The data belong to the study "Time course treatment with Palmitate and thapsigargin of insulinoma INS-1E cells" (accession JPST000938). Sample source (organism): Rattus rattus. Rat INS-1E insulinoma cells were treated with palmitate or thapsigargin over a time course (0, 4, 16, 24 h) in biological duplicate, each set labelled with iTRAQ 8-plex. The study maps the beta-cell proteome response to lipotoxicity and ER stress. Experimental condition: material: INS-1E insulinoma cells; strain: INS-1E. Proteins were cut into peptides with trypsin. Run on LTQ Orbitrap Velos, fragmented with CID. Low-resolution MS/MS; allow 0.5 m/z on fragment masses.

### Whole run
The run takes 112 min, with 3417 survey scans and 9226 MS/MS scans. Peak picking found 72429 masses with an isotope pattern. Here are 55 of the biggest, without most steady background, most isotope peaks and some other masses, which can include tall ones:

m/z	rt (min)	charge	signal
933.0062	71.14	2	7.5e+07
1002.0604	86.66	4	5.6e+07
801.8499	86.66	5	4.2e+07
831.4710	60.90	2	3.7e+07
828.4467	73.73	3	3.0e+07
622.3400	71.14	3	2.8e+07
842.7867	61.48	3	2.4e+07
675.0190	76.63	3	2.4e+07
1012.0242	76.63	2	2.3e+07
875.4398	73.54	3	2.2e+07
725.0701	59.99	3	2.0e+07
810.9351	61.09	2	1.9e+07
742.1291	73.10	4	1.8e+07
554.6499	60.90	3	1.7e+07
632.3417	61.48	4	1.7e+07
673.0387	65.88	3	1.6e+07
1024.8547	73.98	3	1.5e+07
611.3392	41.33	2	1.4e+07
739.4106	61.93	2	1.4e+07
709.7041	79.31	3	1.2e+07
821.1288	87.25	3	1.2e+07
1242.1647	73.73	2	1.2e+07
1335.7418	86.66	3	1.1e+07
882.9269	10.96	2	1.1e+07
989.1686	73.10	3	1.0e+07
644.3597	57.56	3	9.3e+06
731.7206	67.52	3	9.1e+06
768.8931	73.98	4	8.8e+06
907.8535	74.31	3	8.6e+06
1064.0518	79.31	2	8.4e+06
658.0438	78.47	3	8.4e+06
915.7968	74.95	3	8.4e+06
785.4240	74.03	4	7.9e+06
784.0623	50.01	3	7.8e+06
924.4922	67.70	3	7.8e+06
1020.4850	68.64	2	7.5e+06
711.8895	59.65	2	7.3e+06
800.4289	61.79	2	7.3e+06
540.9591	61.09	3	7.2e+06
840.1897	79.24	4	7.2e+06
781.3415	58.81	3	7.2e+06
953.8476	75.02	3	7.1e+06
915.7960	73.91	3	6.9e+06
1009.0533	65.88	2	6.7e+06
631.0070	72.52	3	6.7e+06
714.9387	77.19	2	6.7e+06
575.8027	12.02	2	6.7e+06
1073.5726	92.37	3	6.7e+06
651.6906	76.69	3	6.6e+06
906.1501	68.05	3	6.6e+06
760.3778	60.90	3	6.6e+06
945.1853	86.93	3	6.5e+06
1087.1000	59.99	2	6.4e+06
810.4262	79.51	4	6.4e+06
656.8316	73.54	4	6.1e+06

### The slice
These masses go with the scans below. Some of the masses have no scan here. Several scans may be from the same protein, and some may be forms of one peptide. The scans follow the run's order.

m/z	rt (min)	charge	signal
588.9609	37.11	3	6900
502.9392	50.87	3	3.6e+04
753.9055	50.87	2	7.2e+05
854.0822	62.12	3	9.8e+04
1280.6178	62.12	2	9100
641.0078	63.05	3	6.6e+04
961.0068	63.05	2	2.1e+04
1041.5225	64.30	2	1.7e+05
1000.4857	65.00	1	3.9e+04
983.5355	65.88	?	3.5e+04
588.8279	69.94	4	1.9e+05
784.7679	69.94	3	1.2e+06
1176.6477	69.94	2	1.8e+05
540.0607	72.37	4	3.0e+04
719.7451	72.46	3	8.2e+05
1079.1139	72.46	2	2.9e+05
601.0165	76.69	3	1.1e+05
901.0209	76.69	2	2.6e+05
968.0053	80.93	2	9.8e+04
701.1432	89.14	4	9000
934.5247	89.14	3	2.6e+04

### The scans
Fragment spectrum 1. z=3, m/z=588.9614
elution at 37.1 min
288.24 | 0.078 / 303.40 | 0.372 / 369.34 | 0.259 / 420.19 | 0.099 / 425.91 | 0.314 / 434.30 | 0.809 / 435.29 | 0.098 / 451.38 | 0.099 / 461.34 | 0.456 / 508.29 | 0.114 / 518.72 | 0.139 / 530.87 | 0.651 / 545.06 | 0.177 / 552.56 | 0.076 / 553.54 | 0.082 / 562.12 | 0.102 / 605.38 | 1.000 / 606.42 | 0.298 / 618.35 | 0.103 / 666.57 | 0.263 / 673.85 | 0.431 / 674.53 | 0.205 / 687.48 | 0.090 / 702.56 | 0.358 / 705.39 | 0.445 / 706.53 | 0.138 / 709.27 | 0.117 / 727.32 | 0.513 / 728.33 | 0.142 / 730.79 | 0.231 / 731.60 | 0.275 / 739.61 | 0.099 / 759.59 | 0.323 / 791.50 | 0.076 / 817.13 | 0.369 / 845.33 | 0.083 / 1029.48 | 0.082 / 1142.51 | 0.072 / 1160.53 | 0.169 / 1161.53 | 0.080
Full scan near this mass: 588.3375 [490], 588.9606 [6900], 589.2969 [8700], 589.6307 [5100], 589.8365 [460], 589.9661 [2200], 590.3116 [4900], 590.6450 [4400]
Best candidate: (+304.21)-EPSSPDGGEPGYIR (prob. 99%)
Protein: Phospholipid-transporting ATPase ABCA3 (Abca3, A0A0G2K1Q8, Rattus norvegicus)
Annotation:
288.24  y2
451.38  y3
508.29  y4
605.38  y5
303.40  y5^2+
791.50  y7
530.87  y10^2+
666.57  y13^2+
434.30  b1
618.35  b3
705.39  b4
1160.53  b9
739.61  b12^2+
1142.51  b9-H2O
435.29  b1 M+1
606.42  y5 M+1
706.53  b4 M+1
1161.53  b9 M+1

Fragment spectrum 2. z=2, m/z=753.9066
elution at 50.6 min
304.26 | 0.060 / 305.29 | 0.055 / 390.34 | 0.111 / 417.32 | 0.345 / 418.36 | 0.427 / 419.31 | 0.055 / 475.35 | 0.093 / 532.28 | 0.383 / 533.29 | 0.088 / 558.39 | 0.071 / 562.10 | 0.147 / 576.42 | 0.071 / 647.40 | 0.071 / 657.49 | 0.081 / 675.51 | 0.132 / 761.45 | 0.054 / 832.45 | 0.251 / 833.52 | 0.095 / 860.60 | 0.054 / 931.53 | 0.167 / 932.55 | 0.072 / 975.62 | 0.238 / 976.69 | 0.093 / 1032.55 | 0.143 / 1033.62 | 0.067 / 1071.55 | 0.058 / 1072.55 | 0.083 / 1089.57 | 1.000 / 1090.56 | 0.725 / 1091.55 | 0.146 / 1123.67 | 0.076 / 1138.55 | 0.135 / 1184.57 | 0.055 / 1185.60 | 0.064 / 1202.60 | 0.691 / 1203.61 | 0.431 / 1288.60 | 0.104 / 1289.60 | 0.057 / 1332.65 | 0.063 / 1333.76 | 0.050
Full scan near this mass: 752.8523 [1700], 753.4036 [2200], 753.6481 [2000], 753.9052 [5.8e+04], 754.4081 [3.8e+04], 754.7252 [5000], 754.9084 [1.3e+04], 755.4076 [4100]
Best candidate: (+304.21)-IGTVANDDLER (prob. 99%)
Protein: NBAS subunit of NRZ tethering complex (Nbas, F1M0U5, Rattus norvegicus)
Annotation:
304.26  y2
417.32  y3
532.28  y4
761.45  y6
832.45  y7
931.53  y8
1032.55  y9
1089.57  y10
418.36  b1
475.35  b2
576.42  b3
675.51  b4
860.60  b6
975.62  b7
1332.65  b10
1071.55  y10-H2O
558.39  b3-H2O
657.49  b4-H2O
1185.60  b9-H2O
390.34  a1
1072.55  y10-NH3 or b8-H2O
419.31  b1 M+1
533.29  y4 M+1
833.52  y7 M+1
932.55  y8 M+1
976.69  b7 M+1
1033.62  y9 M+1
1333.76  b10 M+1

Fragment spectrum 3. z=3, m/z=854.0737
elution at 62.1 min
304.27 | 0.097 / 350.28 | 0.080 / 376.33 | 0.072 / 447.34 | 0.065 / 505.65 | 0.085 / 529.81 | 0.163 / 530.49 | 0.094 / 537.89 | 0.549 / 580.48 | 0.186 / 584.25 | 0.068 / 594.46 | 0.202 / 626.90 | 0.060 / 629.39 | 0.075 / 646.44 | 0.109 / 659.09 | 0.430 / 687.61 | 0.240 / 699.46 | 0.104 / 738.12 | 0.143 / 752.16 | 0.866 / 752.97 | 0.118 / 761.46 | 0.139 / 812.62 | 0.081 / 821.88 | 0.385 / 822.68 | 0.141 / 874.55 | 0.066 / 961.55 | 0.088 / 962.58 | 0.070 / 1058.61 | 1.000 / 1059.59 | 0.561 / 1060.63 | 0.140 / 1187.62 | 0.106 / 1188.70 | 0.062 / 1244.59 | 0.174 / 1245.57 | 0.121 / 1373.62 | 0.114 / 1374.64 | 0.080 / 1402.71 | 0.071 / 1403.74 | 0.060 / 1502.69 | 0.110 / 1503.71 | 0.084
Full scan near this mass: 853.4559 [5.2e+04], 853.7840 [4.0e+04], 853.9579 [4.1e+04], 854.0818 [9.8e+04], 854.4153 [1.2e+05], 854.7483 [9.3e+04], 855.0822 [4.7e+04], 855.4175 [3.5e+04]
Best candidate: (+304.21)-AAHDLM(+15.99)DIEGEPSLDC(+57.02)TPIR (prob. 90%)
Protein: Microtubule-actin cross-linking factor 1 (Macf1, D3ZHV2, Rattus norvegicus)
Annotation:
646.44  y5
761.46  y6
874.55  y7
961.55  y8
1058.61  y9
529.81  y9^2+
1244.59  y11
376.33  b1
447.34  b2
584.25  b3
699.46  b4
350.28  b4^2+
812.62  b5
537.89  b7^2+
659.09  b9^2+
1502.69  b11
752.16  b11^2+
629.39  y5-NH3
594.46  y10^2+ or b8^2+
687.61  y12^2+ or b10^2+
1187.62  y10 or b8
1373.62  y12 or b10
1059.59  y9 M+1
1245.57  y11 M+1
1503.71  b11 M+1

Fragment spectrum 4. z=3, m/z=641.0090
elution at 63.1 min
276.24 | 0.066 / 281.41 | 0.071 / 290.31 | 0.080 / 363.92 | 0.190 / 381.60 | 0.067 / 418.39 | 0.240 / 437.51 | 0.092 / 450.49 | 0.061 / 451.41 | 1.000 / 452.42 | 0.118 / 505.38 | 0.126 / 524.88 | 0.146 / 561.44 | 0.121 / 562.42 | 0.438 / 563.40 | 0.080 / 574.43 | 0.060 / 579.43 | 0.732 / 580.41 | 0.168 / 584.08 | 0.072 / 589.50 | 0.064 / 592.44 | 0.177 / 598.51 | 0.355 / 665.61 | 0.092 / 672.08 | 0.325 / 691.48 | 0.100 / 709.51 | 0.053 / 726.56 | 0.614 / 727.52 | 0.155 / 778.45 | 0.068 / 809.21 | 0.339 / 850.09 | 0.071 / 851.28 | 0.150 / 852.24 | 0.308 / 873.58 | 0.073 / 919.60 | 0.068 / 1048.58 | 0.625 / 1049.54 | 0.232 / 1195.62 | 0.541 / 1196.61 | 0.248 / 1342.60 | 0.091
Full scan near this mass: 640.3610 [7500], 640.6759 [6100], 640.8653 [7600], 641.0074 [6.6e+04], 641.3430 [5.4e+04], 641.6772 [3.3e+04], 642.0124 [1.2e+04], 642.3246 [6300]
Best candidate: (+304.21)-LSSPDDEFFQK(+304.21) (prob. 99%)
Protein: Syntaxin-4 (Stx4, Q08850, Rattus norvegicus)
Annotation:
451.41  y1
579.43  y2
290.31  y2^2+
726.56  y3
363.92  y3^2+
873.58  y4
437.51  y4^2+
665.61  y8^2+
418.39  b1
505.38  b2
592.44  b3
919.60  b6
1048.58  b7
524.88  b7^2+
1195.62  b8
598.51  b8^2+
1342.60  b9
672.08  b9^2+
561.44  y2-H2O
562.42  y2-NH3
574.43  b3-H2O
589.50  b8-H2O^2+
452.42  y1 M+1
563.40  y2-NH3 M+1
580.41  y2 M+1
727.52  y3 M+1
1049.54  b7 M+1
1196.61  b8 M+1

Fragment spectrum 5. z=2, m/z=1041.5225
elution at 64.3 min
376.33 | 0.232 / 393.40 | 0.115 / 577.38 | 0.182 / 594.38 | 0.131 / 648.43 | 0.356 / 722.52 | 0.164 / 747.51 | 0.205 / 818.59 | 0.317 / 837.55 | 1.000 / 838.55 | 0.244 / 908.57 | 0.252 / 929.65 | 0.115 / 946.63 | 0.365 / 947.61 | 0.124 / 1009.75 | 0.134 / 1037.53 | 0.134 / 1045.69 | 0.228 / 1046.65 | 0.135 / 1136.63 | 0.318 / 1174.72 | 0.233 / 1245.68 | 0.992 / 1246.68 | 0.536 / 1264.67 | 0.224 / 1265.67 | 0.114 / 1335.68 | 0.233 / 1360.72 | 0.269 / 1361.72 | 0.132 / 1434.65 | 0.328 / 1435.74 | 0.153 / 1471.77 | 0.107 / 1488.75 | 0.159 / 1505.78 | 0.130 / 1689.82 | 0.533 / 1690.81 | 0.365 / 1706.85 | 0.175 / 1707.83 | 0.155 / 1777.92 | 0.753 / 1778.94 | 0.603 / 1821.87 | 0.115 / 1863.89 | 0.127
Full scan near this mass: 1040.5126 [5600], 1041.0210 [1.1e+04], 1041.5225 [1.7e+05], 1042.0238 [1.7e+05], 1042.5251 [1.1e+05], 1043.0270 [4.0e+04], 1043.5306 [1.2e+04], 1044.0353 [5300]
Best candidate: (+304.21)-SPVFSFSPEPGVGDEAR (prob. 70%)
Protein: Serine/threonine-protein kinase BRSK1 (Brsk1, B2DD29, Rattus norvegicus), if the peptide is right
Annotation:
929.65  y9
1690.81  y16
1264.67  b9-H2O
1689.82  b14-H2O
1265.67  b9-H2O M+1

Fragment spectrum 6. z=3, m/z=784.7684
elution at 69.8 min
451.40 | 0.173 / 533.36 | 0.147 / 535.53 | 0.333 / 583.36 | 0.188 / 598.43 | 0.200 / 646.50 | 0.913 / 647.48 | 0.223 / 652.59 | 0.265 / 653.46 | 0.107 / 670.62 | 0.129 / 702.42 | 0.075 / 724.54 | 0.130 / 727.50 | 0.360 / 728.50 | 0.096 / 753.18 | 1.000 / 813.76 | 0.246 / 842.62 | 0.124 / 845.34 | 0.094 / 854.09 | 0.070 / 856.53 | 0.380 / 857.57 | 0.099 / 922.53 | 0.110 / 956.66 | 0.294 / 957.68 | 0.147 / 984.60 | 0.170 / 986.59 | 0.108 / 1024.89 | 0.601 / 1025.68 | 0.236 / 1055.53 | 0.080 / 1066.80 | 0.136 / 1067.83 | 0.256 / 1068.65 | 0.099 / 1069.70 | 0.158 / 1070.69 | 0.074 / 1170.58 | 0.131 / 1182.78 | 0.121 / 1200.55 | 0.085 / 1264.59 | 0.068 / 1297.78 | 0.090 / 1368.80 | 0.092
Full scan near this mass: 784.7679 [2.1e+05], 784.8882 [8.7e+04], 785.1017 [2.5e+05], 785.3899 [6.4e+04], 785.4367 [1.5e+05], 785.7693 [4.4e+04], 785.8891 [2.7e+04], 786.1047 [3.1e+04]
Best candidate: (+304.21)-EVIPVNILDAQEEM(+15.99)K(+304.21) (prob. 99%)
Protein: Bifunctional glutamate/proline--tRNA ligase (Eprs1, A0A8I6GJ92, Rattus norvegicus)
Annotation:
451.40  y1
598.43  y2
727.50  y3
856.53  y4
984.60  y5
1055.53  y6
1170.58  y7
854.09  y12^2+
533.36  b2
646.50  b3
842.62  b5
956.66  b6
1069.70  b7
535.53  b7^2+
1182.78  b8
1297.78  b9
1368.80  b10
813.76  b12^2+
647.48  b3 M+1
728.50  y3 M+1
857.57  y4 M+1
957.68  b6 M+1
1070.69  b7 M+1

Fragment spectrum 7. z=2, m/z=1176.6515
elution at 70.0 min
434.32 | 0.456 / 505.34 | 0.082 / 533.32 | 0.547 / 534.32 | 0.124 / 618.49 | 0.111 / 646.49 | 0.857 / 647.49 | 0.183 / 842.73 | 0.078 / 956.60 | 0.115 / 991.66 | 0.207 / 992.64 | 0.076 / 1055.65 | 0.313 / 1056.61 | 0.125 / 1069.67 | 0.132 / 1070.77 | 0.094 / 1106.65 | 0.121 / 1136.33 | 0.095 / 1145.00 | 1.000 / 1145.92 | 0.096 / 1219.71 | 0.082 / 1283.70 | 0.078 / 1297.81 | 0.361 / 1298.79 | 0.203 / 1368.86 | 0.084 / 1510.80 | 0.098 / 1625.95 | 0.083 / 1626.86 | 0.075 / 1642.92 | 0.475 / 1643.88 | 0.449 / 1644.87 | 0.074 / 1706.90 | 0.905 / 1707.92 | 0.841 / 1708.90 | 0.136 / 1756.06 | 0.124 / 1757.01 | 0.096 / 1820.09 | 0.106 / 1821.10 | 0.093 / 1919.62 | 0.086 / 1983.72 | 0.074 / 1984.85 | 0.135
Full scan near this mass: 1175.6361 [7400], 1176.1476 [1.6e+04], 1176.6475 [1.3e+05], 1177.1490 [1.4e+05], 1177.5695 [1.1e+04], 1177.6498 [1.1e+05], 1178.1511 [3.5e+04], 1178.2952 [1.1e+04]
Same neutral mass as scan 6, in a different charge state and at about the same time. The peaks in common include scan 6's b2, b3, b5, b6, b7, b9, b10 and y6.
Best candidate: (+304.21)-EVIPVNILDAQEEM(+15.99)K(+304.21) (prob. 99%)
Protein: Bifunctional glutamate/proline--tRNA ligase (Eprs1, A0A8I6GJ92, Rattus norvegicus)
Annotation:
1055.65  y6
1283.70  y8
1510.80  y10
1706.90  y12
1820.09  y13
434.32  b1
533.32  b2
646.49  b3
842.73  b5
956.60  b6
1069.67  b7
1297.81  b9
1368.86  b10
1625.95  b12
505.34  a2
618.49  a3
534.32  b2 M+1
647.49  b3 M+1
1056.61  y6 M+1
1070.77  b7 M+1
1298.79  b9 M+1
1626.86  b12 M+1
1707.92  y12 M+1
1821.10  y13 M+1

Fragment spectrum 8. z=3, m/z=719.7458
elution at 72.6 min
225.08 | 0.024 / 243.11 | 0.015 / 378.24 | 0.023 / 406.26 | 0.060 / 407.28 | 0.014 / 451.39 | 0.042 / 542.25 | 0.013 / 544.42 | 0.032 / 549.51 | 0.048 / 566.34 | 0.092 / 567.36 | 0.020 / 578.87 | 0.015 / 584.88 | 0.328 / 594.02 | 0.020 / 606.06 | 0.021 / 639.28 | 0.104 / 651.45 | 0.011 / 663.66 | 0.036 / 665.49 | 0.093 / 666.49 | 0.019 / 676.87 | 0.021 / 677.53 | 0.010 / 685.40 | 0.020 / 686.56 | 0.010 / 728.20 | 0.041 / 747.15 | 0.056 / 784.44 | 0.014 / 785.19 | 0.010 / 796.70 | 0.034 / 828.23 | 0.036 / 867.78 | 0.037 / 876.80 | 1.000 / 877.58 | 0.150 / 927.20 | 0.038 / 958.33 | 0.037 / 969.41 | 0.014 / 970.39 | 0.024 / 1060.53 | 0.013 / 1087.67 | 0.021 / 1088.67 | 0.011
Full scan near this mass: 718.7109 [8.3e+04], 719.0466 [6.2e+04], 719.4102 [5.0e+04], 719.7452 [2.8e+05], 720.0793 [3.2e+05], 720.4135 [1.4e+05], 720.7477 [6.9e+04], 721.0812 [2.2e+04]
Best candidate: (+42.01)-SLYPSLEDLK(+304.21)VDK(+304.21) (prob. 99%)
Protein: Syntenin-1 (Sdcbp, Q9JI92, Rattus norvegicus)
Annotation:
451.39  y1
566.34  y2
665.49  y3
606.06  y5^2+
663.66  y6^2+
728.20  y7^2+
828.23  y9^2+
876.80  y10^2+
584.88  y10^3+
958.33  y11^2+
639.28  y11^3+
676.87  y12^3+
406.26  b3
1060.53  b9
747.15  b10^2+
796.70  b11^2+
867.78  y10-H2O^2+
225.08  b2-H2O
685.40  b6-H2O
378.24  a3
407.28  b3 M+1
567.36  y2 M+1
666.49  y3 M+1
686.56  b6-H2O M+1

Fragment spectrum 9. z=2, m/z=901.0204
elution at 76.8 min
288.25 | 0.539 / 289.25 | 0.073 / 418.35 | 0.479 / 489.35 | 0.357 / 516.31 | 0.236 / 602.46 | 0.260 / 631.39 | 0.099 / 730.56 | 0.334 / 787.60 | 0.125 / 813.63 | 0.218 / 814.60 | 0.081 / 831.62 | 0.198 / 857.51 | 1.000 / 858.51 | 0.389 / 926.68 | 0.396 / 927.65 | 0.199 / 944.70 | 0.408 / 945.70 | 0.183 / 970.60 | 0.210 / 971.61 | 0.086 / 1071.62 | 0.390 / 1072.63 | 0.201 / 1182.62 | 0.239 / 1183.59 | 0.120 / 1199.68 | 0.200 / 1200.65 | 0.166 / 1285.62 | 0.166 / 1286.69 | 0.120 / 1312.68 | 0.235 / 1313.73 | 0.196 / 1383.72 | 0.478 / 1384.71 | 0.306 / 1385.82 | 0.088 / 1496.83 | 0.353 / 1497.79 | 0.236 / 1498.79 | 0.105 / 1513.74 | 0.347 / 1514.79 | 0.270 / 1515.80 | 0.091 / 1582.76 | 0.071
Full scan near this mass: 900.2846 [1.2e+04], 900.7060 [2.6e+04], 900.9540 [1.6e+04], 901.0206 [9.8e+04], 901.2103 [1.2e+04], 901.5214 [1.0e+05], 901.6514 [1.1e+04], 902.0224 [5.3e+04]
Best candidate: (+304.21)-LALQTIPEDLDLR (prob. 99%)
Protein: Poly(A) polymerase (Papola, A0A8I6A6U9, Rattus norvegicus)
Annotation:
288.25  y2
516.31  y4
631.39  y5
857.51  y7
970.60  y8
1071.62  y9
1199.68  y10
1312.68  y11
1383.72  y12
418.35  b1
489.35  b2
602.46  b3
730.56  b4
831.62  b5
944.70  b6
1182.62  y10-NH3
813.63  b5-H2O
926.68  b6-H2O
1496.83  b11-NH3
858.51  y7 M+1
945.70  b6 M+1
971.61  y8 M+1
1072.63  y9 M+1
1183.59  y10-NH3 M+1
1200.65  y10 M+1
1313.73  y11 M+1
1384.71  y12 M+1
1497.79  b11-NH3 M+1

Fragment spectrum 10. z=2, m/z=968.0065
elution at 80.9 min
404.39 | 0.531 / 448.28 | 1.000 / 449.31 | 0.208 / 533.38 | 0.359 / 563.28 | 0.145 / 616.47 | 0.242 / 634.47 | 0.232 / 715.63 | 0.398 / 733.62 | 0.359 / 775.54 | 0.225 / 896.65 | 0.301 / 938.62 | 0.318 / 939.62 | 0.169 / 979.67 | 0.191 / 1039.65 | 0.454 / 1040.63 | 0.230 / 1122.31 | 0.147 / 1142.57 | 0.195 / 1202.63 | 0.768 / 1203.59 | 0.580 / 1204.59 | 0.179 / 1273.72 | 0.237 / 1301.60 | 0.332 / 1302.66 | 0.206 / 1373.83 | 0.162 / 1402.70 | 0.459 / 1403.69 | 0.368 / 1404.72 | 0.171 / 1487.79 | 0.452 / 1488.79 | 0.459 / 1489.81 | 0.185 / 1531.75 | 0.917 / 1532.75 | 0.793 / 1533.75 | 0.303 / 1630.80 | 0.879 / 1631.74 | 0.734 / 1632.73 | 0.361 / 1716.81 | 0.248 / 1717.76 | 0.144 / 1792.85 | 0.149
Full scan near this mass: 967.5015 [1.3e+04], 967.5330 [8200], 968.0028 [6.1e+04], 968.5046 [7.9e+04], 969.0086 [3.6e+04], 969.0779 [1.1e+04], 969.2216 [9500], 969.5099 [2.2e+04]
Best candidate: (+304.21)-VETVYTYLVDGESR (prob. 99%)
Protein: cGMP-dependent 3',5'-cyclic phosphodiesterase (Pde2a, Q01062, Rattus norvegicus)
Annotation:
448.28  y4
563.28  y5
775.54  y7
938.62  y8
1039.65  y9
1202.63  y10
1301.60  y11
1402.70  y12
1531.75  y13
404.39  b1
533.38  b2
634.47  b3
733.62  b4
896.65  b5
1273.72  b8
1487.79  b10
616.47  b3-H2O
979.67  b6-H2O
1142.57  b7-H2O
449.31  y4 M+1
939.62  y8 M+1
1040.63  y9 M+1
1203.59  y10 M+1
1302.66  y11 M+1
1403.69  y12 M+1
1488.79  b10 M+1
1532.75  y13 M+1

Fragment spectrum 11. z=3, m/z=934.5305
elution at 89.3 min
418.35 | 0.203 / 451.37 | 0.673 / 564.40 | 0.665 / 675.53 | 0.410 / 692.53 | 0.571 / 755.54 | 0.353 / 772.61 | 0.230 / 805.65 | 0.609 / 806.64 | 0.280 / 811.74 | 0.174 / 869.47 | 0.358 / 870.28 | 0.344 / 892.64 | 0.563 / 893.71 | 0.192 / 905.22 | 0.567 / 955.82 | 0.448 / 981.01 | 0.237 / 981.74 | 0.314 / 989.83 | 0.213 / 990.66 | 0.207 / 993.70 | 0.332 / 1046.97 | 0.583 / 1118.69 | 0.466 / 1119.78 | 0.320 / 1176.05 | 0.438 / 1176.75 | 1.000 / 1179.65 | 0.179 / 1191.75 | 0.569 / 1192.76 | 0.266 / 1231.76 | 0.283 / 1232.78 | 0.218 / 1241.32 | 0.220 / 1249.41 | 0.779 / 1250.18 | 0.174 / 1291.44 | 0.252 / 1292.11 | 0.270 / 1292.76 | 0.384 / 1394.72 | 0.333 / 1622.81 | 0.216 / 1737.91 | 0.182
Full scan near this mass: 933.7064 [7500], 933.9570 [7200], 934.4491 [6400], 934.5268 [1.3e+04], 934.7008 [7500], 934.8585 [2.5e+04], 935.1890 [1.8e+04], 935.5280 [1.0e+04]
Best candidate: (+304.21)-ILQLC(+57.02)GELYDLDATSLQLK(+304.21) (prob. 90%)
Protein: cGMP-dependent 3',5'-cyclic phosphodiesterase (Pde2a, Q01062, Rattus norvegicus)
Annotation:
451.37  y1
564.40  y2
692.53  y3
805.65  y4
892.64  y5
993.70  y6
1179.65  y8
1292.76  y9
418.35  b1
772.61  b4
1118.69  b7
1231.76  b8
1394.72  b9
755.54  b10^2+
1622.81  b11
1737.91  b12
869.47  b12^2+
905.22  b13^2+
955.82  b14^2+
1176.05  b18^2+
675.53  y3-NH3
989.83  b6 or b15-H2O^2+
806.64  y4 M+1
893.71  y5 M+1
1232.78  b8 M+1

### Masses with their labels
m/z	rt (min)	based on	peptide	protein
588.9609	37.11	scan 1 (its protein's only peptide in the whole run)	(+304.21)-EPSSPDGGEPGYIR	Abca3 (rests on one peptide)
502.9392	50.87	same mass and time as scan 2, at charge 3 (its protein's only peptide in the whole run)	(+304.21)-IGTVANDDLER	Nbas (rests on one peptide)
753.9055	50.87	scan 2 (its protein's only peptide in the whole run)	(+304.21)-IGTVANDDLER	Nbas (rests on one peptide)
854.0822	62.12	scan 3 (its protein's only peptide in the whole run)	(+304.21)-AAHDLM(+15.99)DIEGEPSLDC(+57.02)TPIR	Macf1 (rests on one peptide)
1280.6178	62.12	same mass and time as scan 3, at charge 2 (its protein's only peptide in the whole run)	(+304.21)-AAHDLM(+15.99)DIEGEPSLDC(+57.02)TPIR	Macf1 (rests on one peptide)
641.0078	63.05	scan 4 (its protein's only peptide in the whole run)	(+304.21)-LSSPDDEFFQK(+304.21)	Stx4 (rests on one peptide)
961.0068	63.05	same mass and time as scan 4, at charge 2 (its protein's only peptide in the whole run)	(+304.21)-LSSPDDEFFQK(+304.21)	Stx4 (rests on one peptide)
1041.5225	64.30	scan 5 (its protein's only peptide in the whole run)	(+304.21)-SPVFSFSPEPGVGDEAR (uncertain)	Brsk1, if the peptide is right (rests on one peptide)
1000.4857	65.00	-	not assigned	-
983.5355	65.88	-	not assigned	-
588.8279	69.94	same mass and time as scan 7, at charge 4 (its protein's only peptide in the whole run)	(+304.21)-EVIPVNILDAQEEM(+15.99)K(+304.21)	Eprs1 (rests on one peptide)
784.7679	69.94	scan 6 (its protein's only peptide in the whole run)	(+304.21)-EVIPVNILDAQEEM(+15.99)K(+304.21)	Eprs1 (rests on one peptide)
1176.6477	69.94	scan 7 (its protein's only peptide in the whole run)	(+304.21)-EVIPVNILDAQEEM(+15.99)K(+304.21)	Eprs1 (rests on one peptide)
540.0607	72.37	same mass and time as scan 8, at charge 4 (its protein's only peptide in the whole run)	(+42.01)-SLYPSLEDLK(+304.21)VDK(+304.21)	Sdcbp (rests on one peptide)
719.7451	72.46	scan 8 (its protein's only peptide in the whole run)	(+42.01)-SLYPSLEDLK(+304.21)VDK(+304.21)	Sdcbp (rests on one peptide)
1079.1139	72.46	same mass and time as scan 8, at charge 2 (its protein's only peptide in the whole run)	(+42.01)-SLYPSLEDLK(+304.21)VDK(+304.21)	Sdcbp (rests on one peptide)
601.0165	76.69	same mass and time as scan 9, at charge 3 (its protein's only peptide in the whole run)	(+304.21)-LALQTIPEDLDLR	Papola (rests on one peptide)
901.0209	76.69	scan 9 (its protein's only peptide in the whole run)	(+304.21)-LALQTIPEDLDLR	Papola (rests on one peptide)
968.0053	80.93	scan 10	(+304.21)-VETVYTYLVDGESR	Pde2a
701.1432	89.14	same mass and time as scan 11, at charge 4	(+304.21)-ILQLC(+57.02)GELYDLDATSLQLK(+304.21)	Pde2a
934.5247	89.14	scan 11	(+304.21)-ILQLC(+57.02)GELYDLDATSLQLK(+304.21)	Pde2a

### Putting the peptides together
- Scans 10 and 11: 2 peptides of cGMP-dependent 3',5'-cyclic phosphodiesterase (Pde2a, Q01062, Rattus norvegicus). These scans cover residues 69-82 and 217-235 of its 928 residues.